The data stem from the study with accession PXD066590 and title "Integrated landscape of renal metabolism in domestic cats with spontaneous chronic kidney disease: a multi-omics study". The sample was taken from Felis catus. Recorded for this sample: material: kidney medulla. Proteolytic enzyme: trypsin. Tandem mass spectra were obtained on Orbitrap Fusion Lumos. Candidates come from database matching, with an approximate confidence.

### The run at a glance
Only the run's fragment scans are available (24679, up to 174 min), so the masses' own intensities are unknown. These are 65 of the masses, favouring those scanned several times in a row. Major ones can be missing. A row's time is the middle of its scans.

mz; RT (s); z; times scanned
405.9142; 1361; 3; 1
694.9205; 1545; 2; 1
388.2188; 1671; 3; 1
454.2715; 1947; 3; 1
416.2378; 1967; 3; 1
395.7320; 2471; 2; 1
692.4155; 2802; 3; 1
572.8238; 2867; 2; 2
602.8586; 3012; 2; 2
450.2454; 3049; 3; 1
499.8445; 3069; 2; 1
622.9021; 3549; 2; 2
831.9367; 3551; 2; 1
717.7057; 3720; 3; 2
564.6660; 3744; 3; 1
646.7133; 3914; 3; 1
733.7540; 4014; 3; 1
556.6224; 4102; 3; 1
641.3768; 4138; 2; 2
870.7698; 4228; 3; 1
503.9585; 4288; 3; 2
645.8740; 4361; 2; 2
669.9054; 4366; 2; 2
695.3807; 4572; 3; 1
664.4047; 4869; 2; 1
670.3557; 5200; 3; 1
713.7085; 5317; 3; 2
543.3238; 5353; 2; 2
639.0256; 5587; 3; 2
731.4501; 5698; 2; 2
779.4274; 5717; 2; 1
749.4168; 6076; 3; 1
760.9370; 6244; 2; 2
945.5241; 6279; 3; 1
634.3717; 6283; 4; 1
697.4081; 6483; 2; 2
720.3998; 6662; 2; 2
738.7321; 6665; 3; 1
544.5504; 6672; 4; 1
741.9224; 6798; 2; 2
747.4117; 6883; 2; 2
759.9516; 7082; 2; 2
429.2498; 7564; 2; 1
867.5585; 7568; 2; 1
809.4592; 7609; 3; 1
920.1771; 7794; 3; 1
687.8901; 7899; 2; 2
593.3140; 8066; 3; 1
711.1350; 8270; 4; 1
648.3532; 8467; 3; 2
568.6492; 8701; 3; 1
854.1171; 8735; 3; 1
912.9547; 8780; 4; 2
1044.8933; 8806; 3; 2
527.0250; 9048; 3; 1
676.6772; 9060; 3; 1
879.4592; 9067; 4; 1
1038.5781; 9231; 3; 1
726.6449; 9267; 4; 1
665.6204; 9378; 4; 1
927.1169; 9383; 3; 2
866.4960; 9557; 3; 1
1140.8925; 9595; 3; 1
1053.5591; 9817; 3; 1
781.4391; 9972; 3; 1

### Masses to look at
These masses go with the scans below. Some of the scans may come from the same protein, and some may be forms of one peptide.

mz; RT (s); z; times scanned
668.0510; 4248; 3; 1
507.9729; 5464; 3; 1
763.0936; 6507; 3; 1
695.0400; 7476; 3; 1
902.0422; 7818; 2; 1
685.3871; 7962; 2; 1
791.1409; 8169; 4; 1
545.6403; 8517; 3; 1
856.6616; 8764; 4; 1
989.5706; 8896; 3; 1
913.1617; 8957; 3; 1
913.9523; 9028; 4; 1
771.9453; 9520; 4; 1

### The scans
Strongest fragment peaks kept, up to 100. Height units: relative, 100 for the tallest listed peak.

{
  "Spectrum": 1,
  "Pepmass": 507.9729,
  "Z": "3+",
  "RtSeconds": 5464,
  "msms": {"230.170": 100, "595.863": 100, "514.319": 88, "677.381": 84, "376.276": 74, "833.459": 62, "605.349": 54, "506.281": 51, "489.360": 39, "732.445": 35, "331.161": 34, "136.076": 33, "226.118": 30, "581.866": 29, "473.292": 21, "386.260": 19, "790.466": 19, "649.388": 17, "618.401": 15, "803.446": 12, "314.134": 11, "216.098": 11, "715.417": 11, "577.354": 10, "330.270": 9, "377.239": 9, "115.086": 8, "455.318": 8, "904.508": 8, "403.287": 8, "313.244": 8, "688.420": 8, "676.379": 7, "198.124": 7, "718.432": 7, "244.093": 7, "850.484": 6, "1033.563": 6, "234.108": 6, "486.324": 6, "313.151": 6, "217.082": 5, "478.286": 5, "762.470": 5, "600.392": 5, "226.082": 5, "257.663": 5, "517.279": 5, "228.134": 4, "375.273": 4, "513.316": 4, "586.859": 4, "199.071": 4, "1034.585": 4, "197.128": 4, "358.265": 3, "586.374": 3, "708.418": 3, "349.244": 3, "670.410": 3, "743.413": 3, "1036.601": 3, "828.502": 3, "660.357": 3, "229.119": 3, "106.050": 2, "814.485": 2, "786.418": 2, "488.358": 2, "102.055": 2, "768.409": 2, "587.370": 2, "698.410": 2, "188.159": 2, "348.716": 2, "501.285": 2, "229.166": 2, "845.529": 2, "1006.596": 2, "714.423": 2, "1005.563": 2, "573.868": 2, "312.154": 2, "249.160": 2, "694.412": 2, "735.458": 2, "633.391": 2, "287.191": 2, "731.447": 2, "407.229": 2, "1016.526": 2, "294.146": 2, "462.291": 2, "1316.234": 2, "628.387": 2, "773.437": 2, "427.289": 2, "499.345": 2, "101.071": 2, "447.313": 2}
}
Matches:
1. K(+229.16)QTPSDFLK(+229.16) | tentative
From: Sm domain-containing protein (LSM6, A0ABI7YRH7), if the peptide is right
Peak annotations: 376.276 (y(1)) | 489.360 (y(2)) | 486.324 (b(2)) | 587.370 (b(3)) | 517.279 (b(7)²⁺) | 358.265 (y(1)-H2O) | 1016.526 (b(7)-NH3) | 330.270 (a(1)) | 101.071 (imm Q) | 230.170 (cleaved tag)

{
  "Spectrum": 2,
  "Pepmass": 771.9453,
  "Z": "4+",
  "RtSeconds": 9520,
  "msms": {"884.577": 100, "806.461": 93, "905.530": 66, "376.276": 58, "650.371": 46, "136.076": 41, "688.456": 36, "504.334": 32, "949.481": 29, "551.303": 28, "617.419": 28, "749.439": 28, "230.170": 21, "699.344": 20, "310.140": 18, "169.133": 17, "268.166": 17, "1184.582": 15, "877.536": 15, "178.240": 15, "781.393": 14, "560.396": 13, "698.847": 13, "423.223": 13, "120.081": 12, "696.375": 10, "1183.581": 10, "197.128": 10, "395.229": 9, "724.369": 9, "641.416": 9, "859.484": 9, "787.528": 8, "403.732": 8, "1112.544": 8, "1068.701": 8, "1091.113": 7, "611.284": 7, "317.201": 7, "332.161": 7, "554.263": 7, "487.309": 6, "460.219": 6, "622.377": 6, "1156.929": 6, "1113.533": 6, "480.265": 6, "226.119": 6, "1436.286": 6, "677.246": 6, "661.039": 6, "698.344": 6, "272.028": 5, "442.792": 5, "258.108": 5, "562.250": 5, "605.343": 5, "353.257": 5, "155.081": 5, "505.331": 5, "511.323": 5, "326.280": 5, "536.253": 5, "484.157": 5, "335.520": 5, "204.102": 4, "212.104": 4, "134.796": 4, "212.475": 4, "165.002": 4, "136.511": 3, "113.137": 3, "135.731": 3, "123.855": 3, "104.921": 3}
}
Matches:
1. (+229.16)-SYAVVGVPPDIMGIGPAYAIPVALQK(+229.16) | confident
From: Acetyl-CoA acyltransferase 1 (ACAA1, A0ABI7WP67)
Peak annotations: 376.276 (y(1)) | 504.334 (y(2)) | 617.419 (y(3)) | 688.456 (y(4)) | 787.528 (y(5)) | 884.577 (y(6)) | 442.792 (y(6)²⁺) | 1068.701 (y(8)) | 317.201 (b(1)) | 480.265 (b(2)) | 551.303 (b(3)) | 650.371 (b(4)) | 749.439 (b(5)) | 806.461 (b(6)) | 905.530 (b(7)) | 487.309 (y(2)-NH3) | 622.377 (a(4)) | 877.536 (a(7)) | 155.081 (internal GP) | 169.133 (internal VP-CO) | 197.128 (internal VP) | 226.119 (internal GPA) | 268.166 (internal IGP) | 310.140 (internal PPD) | 332.161 (internal PAY) | 423.223 (internal PPDI) | 554.263 (internal PPDIM) | 611.284 (internal PPDIMG) | 136.076 (imm Y) | 230.170 (cleaved tag)

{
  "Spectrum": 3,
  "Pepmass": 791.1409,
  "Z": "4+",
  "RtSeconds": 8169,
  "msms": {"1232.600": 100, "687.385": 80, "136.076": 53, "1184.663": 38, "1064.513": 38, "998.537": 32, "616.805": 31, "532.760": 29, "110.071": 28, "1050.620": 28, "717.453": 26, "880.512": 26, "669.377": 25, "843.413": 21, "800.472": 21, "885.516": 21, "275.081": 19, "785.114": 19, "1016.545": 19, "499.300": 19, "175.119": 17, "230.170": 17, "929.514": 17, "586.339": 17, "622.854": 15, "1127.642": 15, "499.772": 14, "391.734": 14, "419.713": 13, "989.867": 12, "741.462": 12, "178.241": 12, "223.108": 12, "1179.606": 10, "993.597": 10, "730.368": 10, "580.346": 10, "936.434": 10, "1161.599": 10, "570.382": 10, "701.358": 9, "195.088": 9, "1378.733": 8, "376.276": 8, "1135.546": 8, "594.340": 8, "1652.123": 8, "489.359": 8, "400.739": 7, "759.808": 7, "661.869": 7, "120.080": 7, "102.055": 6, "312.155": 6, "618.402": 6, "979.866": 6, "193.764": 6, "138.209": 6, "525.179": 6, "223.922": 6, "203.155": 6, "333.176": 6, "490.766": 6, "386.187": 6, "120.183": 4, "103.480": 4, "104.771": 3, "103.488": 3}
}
Matches:
1. (+229.16)-EVGATIESYISYC(+57.02)GGLPAPEHSDNPLR | confident
From: Saccharopine dehydrogenase (NAD(+), L-glutamate-forming) (AASS, A0ABI7W0N0)
Peak annotations: 175.119 (y(1)) | 499.300 (y(4)) | 701.358 (y(6)) | 419.713 (y(7)²⁺) | 1064.513 (y(9)) | 532.760 (y(9)²⁺) | 1135.546 (y(10)) | 1232.600 (y(11)) | 616.805 (y(11)²⁺) | 730.368 (y(14)²⁺) | 586.339 (b(4)) | 687.385 (b(5)) | 800.472 (b(6)) | 929.514 (b(7)) | 1016.545 (b(8)) | 1179.606 (b(9)) | 669.377 (b(5)-H2O) | 998.537 (b(8)-H2O) | 1161.599 (b(9)-H2O) | 275.081 (internal C(+57.02)GG) | 102.055 (imm E) | 110.071 (imm H) | 136.076 (imm Y) | 230.170 (cleaved tag)

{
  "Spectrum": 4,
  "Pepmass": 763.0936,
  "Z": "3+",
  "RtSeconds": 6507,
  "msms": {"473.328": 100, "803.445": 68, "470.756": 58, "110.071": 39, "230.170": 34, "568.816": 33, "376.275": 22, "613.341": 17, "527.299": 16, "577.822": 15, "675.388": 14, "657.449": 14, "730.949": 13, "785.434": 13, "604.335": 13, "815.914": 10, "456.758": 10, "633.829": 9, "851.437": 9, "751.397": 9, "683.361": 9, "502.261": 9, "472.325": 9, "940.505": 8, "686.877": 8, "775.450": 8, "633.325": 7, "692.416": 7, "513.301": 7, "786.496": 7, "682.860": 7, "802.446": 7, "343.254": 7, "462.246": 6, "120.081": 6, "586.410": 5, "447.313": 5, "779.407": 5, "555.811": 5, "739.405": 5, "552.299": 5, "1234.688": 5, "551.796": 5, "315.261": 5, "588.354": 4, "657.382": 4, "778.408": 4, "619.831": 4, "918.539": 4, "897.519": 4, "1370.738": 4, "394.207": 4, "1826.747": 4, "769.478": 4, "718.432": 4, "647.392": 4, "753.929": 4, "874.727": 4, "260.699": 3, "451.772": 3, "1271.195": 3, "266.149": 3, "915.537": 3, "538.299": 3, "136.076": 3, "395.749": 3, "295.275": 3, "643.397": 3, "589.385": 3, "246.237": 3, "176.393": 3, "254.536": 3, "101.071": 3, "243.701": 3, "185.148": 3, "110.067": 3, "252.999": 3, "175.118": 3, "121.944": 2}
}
Matches:
1. (+229.16)-ISASSQHLTAFEEAIPK(+229.16) | confident
From: Aspartyl aminopeptidase (DNPEP, A0ABI7XXC0)
Peak annotations: 376.275 (y(1)) | 473.328 (y(2)) | 586.410 (y(3)) | 657.449 (y(4)) | 786.496 (y(5)) | 915.537 (y(6)) | 1234.688 (y(9)) | 343.254 (b(1)) | 588.354 (b(4)) | 675.388 (b(5)) | 803.445 (b(6)) | 940.505 (b(7)) | 470.756 (b(7)²⁺) | 527.299 (b(8)²⁺) | 577.822 (b(9)²⁺) | 613.341 (b(10)²⁺) | 686.877 (b(11)²⁺) | 751.397 (b(12)²⁺) | 815.914 (b(13)²⁺) | 851.437 (b(14)²⁺) | 897.519 (y(6)-H2O) | 657.382 (b(5)-H2O) | 785.434 (b(6)-H2O) | 462.246 (b(7)-NH3²⁺) | 568.816 (b(9)-H2O²⁺) | 604.335 (b(10)-H2O²⁺) | 315.261 (a(1)) | 647.392 (a(5)) | 775.450 (a(6)) | 101.071 (imm Q) | 110.071 (imm H) | 120.081 (imm F) | 230.170 (cleaved tag)

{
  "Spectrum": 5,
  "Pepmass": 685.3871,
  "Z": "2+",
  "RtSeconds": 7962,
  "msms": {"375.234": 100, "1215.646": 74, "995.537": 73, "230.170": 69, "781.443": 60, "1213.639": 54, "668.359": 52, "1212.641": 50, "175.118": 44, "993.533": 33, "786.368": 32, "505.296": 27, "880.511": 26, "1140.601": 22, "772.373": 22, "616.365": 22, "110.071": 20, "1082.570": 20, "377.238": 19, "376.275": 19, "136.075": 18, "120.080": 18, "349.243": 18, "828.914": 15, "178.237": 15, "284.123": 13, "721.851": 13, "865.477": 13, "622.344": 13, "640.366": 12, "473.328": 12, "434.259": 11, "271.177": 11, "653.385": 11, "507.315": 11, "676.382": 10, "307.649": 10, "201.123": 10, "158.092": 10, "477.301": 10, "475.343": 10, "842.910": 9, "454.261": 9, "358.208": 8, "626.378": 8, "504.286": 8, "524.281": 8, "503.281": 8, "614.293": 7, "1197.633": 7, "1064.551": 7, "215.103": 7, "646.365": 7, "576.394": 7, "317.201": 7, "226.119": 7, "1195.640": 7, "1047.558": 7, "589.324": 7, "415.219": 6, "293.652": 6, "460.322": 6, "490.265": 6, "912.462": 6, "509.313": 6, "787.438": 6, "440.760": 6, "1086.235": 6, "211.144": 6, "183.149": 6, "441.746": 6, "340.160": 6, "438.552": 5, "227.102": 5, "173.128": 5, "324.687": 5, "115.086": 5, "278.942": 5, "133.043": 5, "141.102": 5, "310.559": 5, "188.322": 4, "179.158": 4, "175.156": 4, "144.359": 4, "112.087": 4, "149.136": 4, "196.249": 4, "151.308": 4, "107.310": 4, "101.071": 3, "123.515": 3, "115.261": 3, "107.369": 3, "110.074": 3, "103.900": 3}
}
Matches:
1. (+229.16)-FGAYIVDSLR | confident
From: Acetyl-CoA carboxylase 1 (ACACA, A0ABI8ACI9)
Peak annotations: 175.118 (y(1)) | 375.234 (y(3)) | 490.265 (y(4)) | 589.324 (y(5)) | 865.477 (y(7)) | 993.533 (y(9)) | 377.238 (b(1)) | 434.259 (b(2)) | 505.296 (b(3)) | 668.359 (b(4)) | 781.443 (b(5)) | 880.511 (b(6)) | 995.537 (b(7)) | 1082.570 (b(8)) | 158.092 (y(1)-NH3) | 271.177 (y(2)-NH3) | 358.208 (y(3)-NH3) | 1064.551 (b(8)-H2O) | 349.243 (a(1)) | 477.301 (a(3)) | 640.366 (a(4)) | 676.382 (prec-H2O²⁺) | 173.128 (internal SL-CO) | 201.123 (internal SL) | 215.103 (internal VD) | 415.219 (internal IVDS) | 112.087 (imm R-NH3) | 120.080 (imm F) | 136.075 (imm Y) | 230.170 (cleaved tag)

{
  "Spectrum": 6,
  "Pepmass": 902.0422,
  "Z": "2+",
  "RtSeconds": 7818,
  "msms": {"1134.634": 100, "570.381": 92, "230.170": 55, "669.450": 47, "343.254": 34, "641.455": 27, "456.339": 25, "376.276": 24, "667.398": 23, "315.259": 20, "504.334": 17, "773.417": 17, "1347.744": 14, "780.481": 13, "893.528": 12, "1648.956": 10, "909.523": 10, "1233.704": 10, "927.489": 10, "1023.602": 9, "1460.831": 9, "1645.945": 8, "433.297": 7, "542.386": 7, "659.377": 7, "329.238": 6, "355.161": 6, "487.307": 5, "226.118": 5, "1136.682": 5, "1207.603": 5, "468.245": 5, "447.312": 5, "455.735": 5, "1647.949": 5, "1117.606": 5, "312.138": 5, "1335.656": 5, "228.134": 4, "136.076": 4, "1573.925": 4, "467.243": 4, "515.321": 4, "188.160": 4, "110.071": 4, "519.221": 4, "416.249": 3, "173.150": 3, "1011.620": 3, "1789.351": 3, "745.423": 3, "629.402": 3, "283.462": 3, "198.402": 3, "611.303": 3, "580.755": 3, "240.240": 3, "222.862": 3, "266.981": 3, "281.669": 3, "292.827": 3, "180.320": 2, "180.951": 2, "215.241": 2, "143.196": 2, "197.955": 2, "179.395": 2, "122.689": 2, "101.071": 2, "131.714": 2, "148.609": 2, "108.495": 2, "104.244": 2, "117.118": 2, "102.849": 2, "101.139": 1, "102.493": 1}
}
Matches:
1. (+229.16)-ILNVPQELYQK(+229.16) | confident
From: Acetyl-CoA carboxylase 1 (ACACA, A0ABI8ACI9)
Peak annotations: 376.276 (y(1)) | 504.334 (y(2)) | 667.398 (y(3)) | 780.481 (y(4)) | 909.523 (y(5)) | 1134.634 (y(7)) | 1233.704 (y(8)) | 1347.744 (y(9)) | 1460.831 (y(10)) | 343.254 (b(1)) | 456.339 (b(2)) | 570.381 (b(3)) | 669.450 (b(4)) | 1023.602 (b(7)) | 1136.682 (b(8)) | 487.307 (y(2)-NH3) | 1117.606 (y(7)-NH3) | 315.259 (a(1)) | 542.386 (a(3)) | 641.455 (a(4)) | 893.528 (prec-NH3²⁺) | 226.118 (internal PQ) | 228.134 (internal LN) | 355.161 (internal PQE) | 468.245 (internal PQEL) | 101.071 (imm Q) | 136.076 (imm Y) | 230.170 (cleaved tag)

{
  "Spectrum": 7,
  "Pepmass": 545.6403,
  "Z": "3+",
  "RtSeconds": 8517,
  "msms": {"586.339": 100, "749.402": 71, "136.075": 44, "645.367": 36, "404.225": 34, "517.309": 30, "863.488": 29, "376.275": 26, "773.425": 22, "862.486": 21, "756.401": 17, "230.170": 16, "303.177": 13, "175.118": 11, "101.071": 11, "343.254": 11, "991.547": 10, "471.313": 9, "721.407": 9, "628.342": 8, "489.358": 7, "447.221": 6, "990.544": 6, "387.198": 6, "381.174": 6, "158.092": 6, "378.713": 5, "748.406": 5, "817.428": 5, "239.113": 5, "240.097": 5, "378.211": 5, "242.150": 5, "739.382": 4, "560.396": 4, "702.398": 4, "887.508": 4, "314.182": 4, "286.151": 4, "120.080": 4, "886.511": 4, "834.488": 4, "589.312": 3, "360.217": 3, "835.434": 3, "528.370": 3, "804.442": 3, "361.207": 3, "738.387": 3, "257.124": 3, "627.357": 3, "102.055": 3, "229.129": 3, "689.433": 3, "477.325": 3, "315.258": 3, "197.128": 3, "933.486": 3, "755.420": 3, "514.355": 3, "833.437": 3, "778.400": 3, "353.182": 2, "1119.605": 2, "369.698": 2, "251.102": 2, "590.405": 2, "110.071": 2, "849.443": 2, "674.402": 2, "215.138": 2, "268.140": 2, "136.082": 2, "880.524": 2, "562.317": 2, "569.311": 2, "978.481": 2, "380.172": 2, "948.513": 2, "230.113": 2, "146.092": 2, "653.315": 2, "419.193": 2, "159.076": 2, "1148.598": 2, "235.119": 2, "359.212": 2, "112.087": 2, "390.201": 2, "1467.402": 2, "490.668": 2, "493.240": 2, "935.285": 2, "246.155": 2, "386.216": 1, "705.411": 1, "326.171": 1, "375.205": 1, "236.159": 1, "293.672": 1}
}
Matches:
1. (+229.16)-IQDYLQQLTGAR | confident
From: Glutaredoxin-1 (GLRX, A0ABI7WSP4)
Peak annotations: 175.118 (y(1)) | 246.155 (y(2)) | 303.177 (y(3)) | 404.225 (y(4)) | 517.309 (y(5)) | 645.367 (y(6)) | 773.425 (y(7)) | 886.511 (y(8)) | 343.254 (b(1)) | 471.313 (b(2)) | 586.339 (b(3)) | 749.402 (b(4)) | 862.486 (b(5)) | 990.544 (b(6)) | 158.092 (y(1)-NH3) | 229.129 (y(2)-NH3) | 286.151 (y(3)-NH3) | 386.216 (y(4)-H2O) | 387.198 (y(4)-NH3) | 627.357 (y(6)-H2O) | 628.342 (y(6)-NH3) | 314.182 (y(6)-H2O²⁺) | 755.420 (y(7)-H2O) | 756.401 (y(7)-NH3) | 378.211 (y(7)-H2O²⁺) | 569.311 (b(3)-NH3) | 315.258 (a(1)) | 721.407 (a(4)) | 834.488 (a(5)) | 159.076 (internal TG) | 197.128 (internal LT-H2O) | 215.138 (internal LT) | 230.113 (internal TGA) | 242.150 (internal LQ) | 257.124 (internal QQ) | 101.071 (imm Q) | 112.087 (imm R-NH3) | 136.075 (imm Y) | 230.170 (cleaved tag)

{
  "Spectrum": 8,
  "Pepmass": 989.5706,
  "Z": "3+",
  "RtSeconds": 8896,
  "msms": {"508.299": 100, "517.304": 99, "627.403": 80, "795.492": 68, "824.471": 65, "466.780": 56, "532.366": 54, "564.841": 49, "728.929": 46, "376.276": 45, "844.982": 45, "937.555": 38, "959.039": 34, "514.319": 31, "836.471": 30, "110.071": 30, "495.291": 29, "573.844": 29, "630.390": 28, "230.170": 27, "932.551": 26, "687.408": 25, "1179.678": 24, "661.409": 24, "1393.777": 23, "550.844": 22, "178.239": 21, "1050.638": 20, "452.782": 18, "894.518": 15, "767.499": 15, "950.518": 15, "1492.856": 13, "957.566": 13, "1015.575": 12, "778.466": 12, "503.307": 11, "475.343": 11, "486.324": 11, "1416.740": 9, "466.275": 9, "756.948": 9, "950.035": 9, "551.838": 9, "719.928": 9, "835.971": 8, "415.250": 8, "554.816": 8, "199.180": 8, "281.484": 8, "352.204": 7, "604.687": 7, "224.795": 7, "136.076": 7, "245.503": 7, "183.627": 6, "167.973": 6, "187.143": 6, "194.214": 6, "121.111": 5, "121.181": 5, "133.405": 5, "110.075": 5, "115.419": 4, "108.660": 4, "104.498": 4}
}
Matches:
1. (+229.16)-GQVLPAHTLLNTVDVELIYEGVK(+229.16) | confident
From: Acetyl-CoA carboxylase 1 (ACACA, A0ABI8ACI9)
Peak annotations: 376.276 (y(1)) | 475.343 (y(2)) | 532.366 (y(3)) | 661.409 (y(4)) | 824.471 (y(5)) | 937.555 (y(6)) | 1050.638 (y(7)) | 1179.678 (y(8)) | 1393.777 (y(10)) | 1492.856 (y(11)) | 415.250 (b(2)) | 514.319 (b(3)) | 627.403 (b(4)) | 795.492 (b(6)) | 932.551 (b(7)) | 466.780 (b(7)²⁺) | 517.304 (b(8)²⁺) | 573.844 (b(9)²⁺) | 630.390 (b(10)²⁺) | 687.408 (b(11)²⁺) | 844.982 (b(14)²⁺) | 894.518 (b(15)²⁺) | 959.039 (b(16)²⁺) | 1015.575 (b(17)²⁺) | 778.466 (b(6)-NH3) | 508.299 (b(8)-H2O²⁺) | 564.841 (b(9)-H2O²⁺) | 728.929 (b(12)-H2O²⁺) | 835.971 (b(14)-H2O²⁺) | 836.471 (b(14)-NH3²⁺) | 950.035 (b(16)-H2O²⁺) | 950.518 (b(16)-NH3²⁺) | 486.324 (a(3)) | 767.499 (a(6)) | 110.071 (imm H) | 136.076 (imm Y) | 230.170 (cleaved tag)

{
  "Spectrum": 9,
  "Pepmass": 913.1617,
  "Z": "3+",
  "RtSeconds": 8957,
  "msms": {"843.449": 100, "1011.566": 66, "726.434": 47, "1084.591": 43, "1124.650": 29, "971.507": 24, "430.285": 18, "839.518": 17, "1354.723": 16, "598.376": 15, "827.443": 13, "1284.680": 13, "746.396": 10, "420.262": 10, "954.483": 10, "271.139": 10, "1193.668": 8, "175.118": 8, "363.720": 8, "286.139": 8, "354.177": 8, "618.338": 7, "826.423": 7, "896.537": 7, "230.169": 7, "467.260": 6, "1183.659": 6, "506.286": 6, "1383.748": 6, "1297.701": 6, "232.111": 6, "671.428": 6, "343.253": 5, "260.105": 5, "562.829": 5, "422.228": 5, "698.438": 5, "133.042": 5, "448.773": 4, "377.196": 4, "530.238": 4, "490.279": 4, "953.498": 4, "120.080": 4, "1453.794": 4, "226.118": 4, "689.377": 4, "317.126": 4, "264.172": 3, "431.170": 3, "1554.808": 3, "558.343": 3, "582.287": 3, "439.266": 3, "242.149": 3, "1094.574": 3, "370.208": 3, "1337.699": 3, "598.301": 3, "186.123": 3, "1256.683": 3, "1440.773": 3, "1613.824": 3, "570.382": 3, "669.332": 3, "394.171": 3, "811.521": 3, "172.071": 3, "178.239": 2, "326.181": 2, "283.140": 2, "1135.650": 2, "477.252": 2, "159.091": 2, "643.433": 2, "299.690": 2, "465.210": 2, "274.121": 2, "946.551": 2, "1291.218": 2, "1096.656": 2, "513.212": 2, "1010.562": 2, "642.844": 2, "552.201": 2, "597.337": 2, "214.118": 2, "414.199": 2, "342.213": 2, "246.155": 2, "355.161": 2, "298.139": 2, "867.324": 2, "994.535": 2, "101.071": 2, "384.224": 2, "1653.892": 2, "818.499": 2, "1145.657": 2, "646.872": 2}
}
Matches:
1. (+229.16)-LSPAQLGDIC(+57.02)VGNVLQPGAGAIMAR | confident
From: Acetyl-CoA acyltransferase 1 (ACAA1, A0ABI7WP67)
Peak annotations: 175.118 (y(1)) | 246.155 (y(2)) | 377.196 (y(3)) | 490.279 (y(4)) | 618.338 (y(6)) | 689.377 (y(7)) | 746.396 (y(8)) | 843.449 (y(9)) | 422.228 (y(9)²⁺) | 971.507 (y(10)) | 1084.591 (y(11)) | 1183.659 (y(12)) | 1297.701 (y(13)) | 1354.723 (y(14)) | 1453.794 (y(15)) | 1613.824 (y(16)) | 343.253 (b(1)) | 430.285 (b(2)) | 598.376 (b(4)) | 726.434 (b(5)) | 839.518 (b(6)) | 896.537 (b(7)) | 1011.566 (b(8)) | 1124.650 (b(9)) | 1284.680 (b(10)) | 1383.748 (b(11)) | 1440.773 (b(12)) | 1554.808 (b(13)) | 1653.892 (b(14)) | 826.423 (y(9)-NH3) | 954.483 (y(10)-NH3) | 1337.699 (y(14)-NH3) | 994.535 (b(8)-NH3) | 570.382 (a(4)) | 698.438 (a(5)) | 811.521 (a(6)) | 1096.656 (a(9)) | 1256.683 (a(10)) | 172.071 (internal GN) | 186.123 (internal NV-CO) | 214.118 (internal NV) | 226.118 (internal QP) | 232.111 (internal C(+57.02)V-CO) | 242.149 (internal QL) | 260.105 (internal C(+57.02)V) | 271.139 (internal VGN) | 274.121 (internal IC(+57.02)) | 283.140 (internal QPG) | 286.139 (internal LGD) | 317.126 (internal C(+57.02)VG) | 354.177 (internal QPGA) | 370.208 (internal AQLG) | 384.224 (internal GNVL) | 414.199 (internal QLGD) | 431.170 (internal C(+57.02)VGN) | 467.260 (internal PAQLG) | 582.287 (internal PAQLGD) | 101.071 (imm Q) | 133.042 (imm C(cam)) | 230.169 (cleaved tag)

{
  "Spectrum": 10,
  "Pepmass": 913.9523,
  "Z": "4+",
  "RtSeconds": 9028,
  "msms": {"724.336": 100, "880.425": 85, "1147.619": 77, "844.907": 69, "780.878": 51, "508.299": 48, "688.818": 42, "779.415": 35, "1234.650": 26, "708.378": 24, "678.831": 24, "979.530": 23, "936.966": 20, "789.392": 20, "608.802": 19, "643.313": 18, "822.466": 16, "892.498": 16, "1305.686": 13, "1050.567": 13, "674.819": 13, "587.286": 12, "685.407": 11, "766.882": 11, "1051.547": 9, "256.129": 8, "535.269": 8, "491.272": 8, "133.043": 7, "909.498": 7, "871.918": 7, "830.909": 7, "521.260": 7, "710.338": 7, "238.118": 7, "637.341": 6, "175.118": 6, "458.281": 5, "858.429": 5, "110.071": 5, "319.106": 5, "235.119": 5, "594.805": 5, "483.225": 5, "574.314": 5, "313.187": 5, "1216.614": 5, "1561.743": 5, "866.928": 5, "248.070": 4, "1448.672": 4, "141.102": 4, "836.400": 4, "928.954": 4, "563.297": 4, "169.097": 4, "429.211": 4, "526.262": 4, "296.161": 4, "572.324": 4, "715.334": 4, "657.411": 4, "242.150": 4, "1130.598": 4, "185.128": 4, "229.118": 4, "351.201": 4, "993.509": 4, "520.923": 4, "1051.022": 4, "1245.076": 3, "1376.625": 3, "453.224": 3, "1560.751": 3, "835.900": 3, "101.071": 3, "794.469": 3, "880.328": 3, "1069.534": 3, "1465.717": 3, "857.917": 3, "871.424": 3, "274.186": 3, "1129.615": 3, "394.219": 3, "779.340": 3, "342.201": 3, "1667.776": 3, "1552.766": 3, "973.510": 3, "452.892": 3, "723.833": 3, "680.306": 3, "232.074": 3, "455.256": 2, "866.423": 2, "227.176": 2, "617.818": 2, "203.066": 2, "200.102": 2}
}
Matches:
1. (+229.16)-LDNLHSC(+57.02)FC(+57.02)ALQALIDSC(+57.02)ASPASLAAEPHVR | confident
From: Aspartyl aminopeptidase (DNPEP, A0ABI7XXC0)
Peak annotations: 175.118 (y(1)) | 274.186 (y(2)) | 508.299 (y(4)) | 637.341 (y(5)) | 708.378 (y(6)) | 779.415 (y(7)) | 892.498 (y(8)) | 979.530 (y(9)) | 1050.567 (y(10)) | 1147.619 (y(11)) | 574.314 (y(11)²⁺) | 1234.650 (y(12)) | 1305.686 (y(13)) | 1465.717 (y(14)) | 1552.766 (y(15)) | 1667.776 (y(16)) | 458.281 (b(2)) | 572.324 (b(3)) | 685.407 (b(4)) | 822.466 (b(5)) | 909.498 (b(6)) | 455.256 (b(6)²⁺) | 1069.534 (b(7)) | 535.269 (b(7)²⁺) | 608.802 (b(8)²⁺) | 1376.625 (b(9)) | 688.818 (b(9)²⁺) | 724.336 (b(10)²⁺) | 1560.751 (b(11)) | 780.878 (b(11)²⁺) | 844.907 (b(12)²⁺) | 880.425 (b(13)²⁺) | 936.966 (b(14)²⁺) | 993.509 (b(15)²⁺) | 1051.022 (b(16)²⁺) | 394.219 (y(3)-NH3) | 491.272 (y(4)-NH3) | 1129.615 (y(11)-H2O) | 1130.598 (y(11)-NH3) | 526.262 (b(7)-H2O²⁺) | 680.306 (b(9)-NH3²⁺) | 715.334 (b(10)-H2O²⁺) | 835.900 (b(12)-H2O²⁺) | 836.400 (b(12)-NH3²⁺) | 871.424 (b(13)-H2O²⁺) | 871.918 (b(13)-NH3²⁺) | 1245.076 (b(20)-NH3²⁺) | 657.411 (a(4)) | 794.469 (a(5)) | 141.102 (internal PA-CO) | 169.097 (internal PA) | 185.128 (internal AL) | 200.102 (internal QA) | 203.066 (internal DS) | 227.176 (internal LI) | 229.118 (internal ID) | 232.074 (internal C(+57.02)A) | 235.119 (internal PH) | 238.118 (internal ASP-H2O) | 242.150 (internal LQ) | 248.070 (internal SC(+57.02)) | 256.129 (internal ASP) | 313.187 (internal ALQ) | 319.106 (internal SC(+57.02)A) | 342.201 (internal LID) | 101.071 (imm Q) | 110.071 (imm H) | 133.043 (imm C(cam)) | 1561.743 (b(11)+i)

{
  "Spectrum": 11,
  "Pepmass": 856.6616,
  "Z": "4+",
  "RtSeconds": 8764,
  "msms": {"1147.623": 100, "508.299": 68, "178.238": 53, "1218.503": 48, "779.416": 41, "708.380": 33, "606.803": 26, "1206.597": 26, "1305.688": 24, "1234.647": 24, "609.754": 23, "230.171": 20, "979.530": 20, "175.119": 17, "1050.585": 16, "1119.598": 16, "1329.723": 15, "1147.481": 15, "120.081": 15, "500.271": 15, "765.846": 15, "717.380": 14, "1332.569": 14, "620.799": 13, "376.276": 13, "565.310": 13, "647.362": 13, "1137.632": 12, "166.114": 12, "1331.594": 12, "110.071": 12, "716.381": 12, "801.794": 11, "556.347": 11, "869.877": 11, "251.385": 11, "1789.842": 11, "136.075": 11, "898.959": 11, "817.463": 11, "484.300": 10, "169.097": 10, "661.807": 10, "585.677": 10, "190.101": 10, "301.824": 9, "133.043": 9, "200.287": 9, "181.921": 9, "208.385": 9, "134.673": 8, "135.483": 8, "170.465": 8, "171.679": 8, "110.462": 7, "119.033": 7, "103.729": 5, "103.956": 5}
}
Relative to scan 10, this peptide measures about 229.16 Da lighter. Recurring here: scan 10's y(4), y(6), y(7), y(9), y(10), y(11), y(12) and y(13). Moved by the same mass, divided by the ion's charge: that scan's b(9) to 1147.481, b(10)²⁺ to 609.754, b(11) to 1331.594, b(13)²⁺ to 765.846.
Matches:
1. LDNLHSC(+57.02)FC(+57.02)ALQALIDSC(+57.02)ASPASLAAEPHVR | fairly confident
From: Aspartyl aminopeptidase (DNPEP, A0ABI7XXC0)
Peak annotations: 175.119 (y(1)) | 508.299 (y(4)) | 708.380 (y(6)) | 779.416 (y(7)) | 979.530 (y(9)) | 1050.585 (y(10)) | 1147.623 (y(11)) | 1234.647 (y(12)) | 1305.688 (y(13)) | 1147.481 (b(9)) | 1218.503 (b(10)) | 609.754 (b(10)²⁺) | 1331.594 (b(11)) | 765.846 (b(13)²⁺) | 565.310 (y(11)-H2O²⁺) | 169.097 (internal PA) | 110.071 (imm H) | 120.081 (imm F) | 133.043 (imm C(cam))

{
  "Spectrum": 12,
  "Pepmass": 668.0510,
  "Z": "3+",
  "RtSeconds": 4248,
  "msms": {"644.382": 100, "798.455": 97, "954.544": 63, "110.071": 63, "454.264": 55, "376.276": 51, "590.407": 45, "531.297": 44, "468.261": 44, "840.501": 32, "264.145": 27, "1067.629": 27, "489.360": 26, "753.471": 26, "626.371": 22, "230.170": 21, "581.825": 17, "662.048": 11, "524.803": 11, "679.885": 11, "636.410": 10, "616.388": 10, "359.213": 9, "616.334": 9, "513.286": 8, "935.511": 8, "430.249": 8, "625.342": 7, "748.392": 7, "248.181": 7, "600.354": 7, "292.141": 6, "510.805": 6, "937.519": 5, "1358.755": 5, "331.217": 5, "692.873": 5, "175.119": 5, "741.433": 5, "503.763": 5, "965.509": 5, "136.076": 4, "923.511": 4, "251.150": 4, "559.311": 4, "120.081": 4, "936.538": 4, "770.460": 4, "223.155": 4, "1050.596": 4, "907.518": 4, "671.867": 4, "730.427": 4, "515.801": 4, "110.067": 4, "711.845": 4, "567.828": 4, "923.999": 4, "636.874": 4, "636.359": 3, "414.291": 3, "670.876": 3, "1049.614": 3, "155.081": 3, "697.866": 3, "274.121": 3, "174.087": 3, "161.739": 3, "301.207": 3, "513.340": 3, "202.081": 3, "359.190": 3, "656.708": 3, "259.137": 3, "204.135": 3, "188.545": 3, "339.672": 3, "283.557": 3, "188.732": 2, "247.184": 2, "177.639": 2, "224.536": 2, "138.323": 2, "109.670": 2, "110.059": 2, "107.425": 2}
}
Matches:
1. (+229.16)-EATIPGHLNSYTIK(+229.16) | confident
From: Fibronectin (FN1, A0ABI7ZUC0)
Peak annotations: 376.276 (y(1)) | 489.360 (y(2)) | 590.407 (y(3)) | 753.471 (y(4)) | 840.501 (y(5)) | 954.544 (y(6)) | 1067.629 (y(7)) | 1358.755 (y(10)) | 679.885 (y(10)²⁺) | 359.213 (b(1)) | 430.249 (b(2)) | 531.297 (b(3)) | 644.382 (b(4)) | 741.433 (b(5)) | 798.455 (b(6)) | 935.511 (b(7)) | 468.261 (b(7)²⁺) | 524.803 (b(8)²⁺) | 581.825 (b(9)²⁺) | 625.342 (b(10)²⁺) | 936.538 (y(6)-H2O) | 937.519 (y(6)-NH3) | 1049.614 (y(7)-H2O) | 1050.596 (y(7)-NH3) | 670.876 (y(10)-H2O²⁺) | 513.286 (b(3)-H2O) | 626.371 (b(4)-H2O) | 515.801 (b(8)-H2O²⁺) | 616.334 (b(10)-H2O²⁺) | 697.866 (b(11)-H2O²⁺) | 748.392 (b(12)-H2O²⁺) | 331.217 (a(1)) | 616.388 (a(4)) | 770.460 (a(6)) | 907.518 (a(7)) | 662.048 (prec-H2O³⁺) | 155.081 (internal PG) | 174.087 (internal NS-CO) | 202.081 (internal NS) | 223.155 (internal HL-CO) | 251.150 (internal HL) | 292.141 (internal PGH) | 110.071 (imm H) | 136.076 (imm Y) | 230.170 (cleaved tag)

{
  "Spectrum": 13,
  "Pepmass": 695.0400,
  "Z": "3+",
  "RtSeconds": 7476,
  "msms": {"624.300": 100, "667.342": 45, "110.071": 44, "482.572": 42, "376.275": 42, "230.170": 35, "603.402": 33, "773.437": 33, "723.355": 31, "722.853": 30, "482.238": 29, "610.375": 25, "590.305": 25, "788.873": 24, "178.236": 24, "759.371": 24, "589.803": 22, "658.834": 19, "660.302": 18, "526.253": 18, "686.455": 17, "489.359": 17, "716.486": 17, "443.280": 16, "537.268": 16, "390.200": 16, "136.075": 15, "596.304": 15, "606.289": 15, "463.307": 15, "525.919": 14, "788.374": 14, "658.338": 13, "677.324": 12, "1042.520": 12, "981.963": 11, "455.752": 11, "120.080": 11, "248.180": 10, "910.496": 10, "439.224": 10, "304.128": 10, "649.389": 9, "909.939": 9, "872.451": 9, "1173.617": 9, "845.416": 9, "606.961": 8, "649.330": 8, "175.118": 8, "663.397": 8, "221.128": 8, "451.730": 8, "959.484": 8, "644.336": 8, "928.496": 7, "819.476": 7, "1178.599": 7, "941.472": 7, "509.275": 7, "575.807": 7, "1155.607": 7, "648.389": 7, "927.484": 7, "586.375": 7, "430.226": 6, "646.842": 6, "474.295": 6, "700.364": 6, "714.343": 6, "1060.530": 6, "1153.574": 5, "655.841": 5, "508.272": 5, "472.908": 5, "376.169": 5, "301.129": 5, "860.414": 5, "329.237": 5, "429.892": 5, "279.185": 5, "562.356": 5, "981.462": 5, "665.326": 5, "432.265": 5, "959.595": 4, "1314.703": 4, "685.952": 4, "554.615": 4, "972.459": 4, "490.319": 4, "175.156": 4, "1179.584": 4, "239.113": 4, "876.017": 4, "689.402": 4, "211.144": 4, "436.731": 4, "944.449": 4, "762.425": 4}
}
Matches:
1. (+229.16)-GDEEVISTLHYFSK(+229.16) | confident
From: Adaptor protein, phosphotyrosine interacting with PH domain and leucine zipper 2 (APPL2, A0ABI7ZSX2)
Peak annotations: 376.275 (y(1)) | 463.307 (y(2)) | 610.375 (y(3)) | 773.437 (y(4)) | 910.496 (y(5)) | 455.752 (y(5)²⁺) | 660.302 (b(4)) | 759.371 (b(5)) | 872.451 (b(6)) | 959.484 (b(7)) | 1060.530 (b(8)) | 1173.617 (b(9)) | 655.841 (b(10)²⁺) | 941.472 (b(7)-H2O) | 1042.520 (b(8)-H2O) | 1155.607 (b(9)-H2O) | 646.842 (b(10)-H2O²⁺) | 845.416 (b(13)-H2O²⁺) | 110.071 (imm H) | 120.080 (imm F) | 136.075 (imm Y) | 230.170 (cleaved tag)

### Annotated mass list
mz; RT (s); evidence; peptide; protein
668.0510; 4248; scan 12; (+229.16)-EATIPGHLNSYTIK(+229.16); FN1
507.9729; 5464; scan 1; K(+229.16)QTPSDFLK(+229.16) (only a guess); LSM6, if the peptide is right
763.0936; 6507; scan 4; (+229.16)-ISASSQHLTAFEEAIPK(+229.16); DNPEP
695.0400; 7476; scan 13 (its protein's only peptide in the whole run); (+229.16)-GDEEVISTLHYFSK(+229.16); APPL2 (rests on one peptide)
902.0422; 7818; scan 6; (+229.16)-ILNVPQELYQK(+229.16); ACACA
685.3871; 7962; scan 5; (+229.16)-FGAYIVDSLR; ACACA
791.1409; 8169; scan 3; (+229.16)-EVGATIESYISYC(+57.02)GGLPAPEHSDNPLR; AASS
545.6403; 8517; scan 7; (+229.16)-IQDYLQQLTGAR; GLRX
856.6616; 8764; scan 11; LDNLHSC(+57.02)FC(+57.02)ALQALIDSC(+57.02)ASPASLAAEPHVR; DNPEP
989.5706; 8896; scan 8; (+229.16)-GQVLPAHTLLNTVDVELIYEGVK(+229.16); ACACA
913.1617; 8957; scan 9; (+229.16)-LSPAQLGDIC(+57.02)VGNVLQPGAGAIMAR; ACAA1
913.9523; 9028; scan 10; (+229.16)-LDNLHSC(+57.02)FC(+57.02)ALQALIDSC(+57.02)ASPASLAAEPHVR; DNPEP
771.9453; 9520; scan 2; (+229.16)-SYAVVGVPPDIMGIGPAYAIPVALQK(+229.16); ACAA1

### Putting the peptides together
- Scans 2 and 9: 2 peptides of Acetyl-CoA acyltransferase 1 (ACAA1, A0ABI7WP67). These scans cover residues 80-104 and 308-333 of its 426 residues.
- Scans 4, 10 and 11: 2 peptides of Aspartyl aminopeptidase (DNPEP, A0ABI7XXC0). These scans cover residues 281-311 and 341-357 of its 493 residues.
- Scans 5, 6 and 8: 3 peptides of Acetyl-CoA carboxylase 1 (ACACA, A0ABI8ACI9). These scans cover residues 317-327, 697-719 and 2102-2111 of its 2385 residues.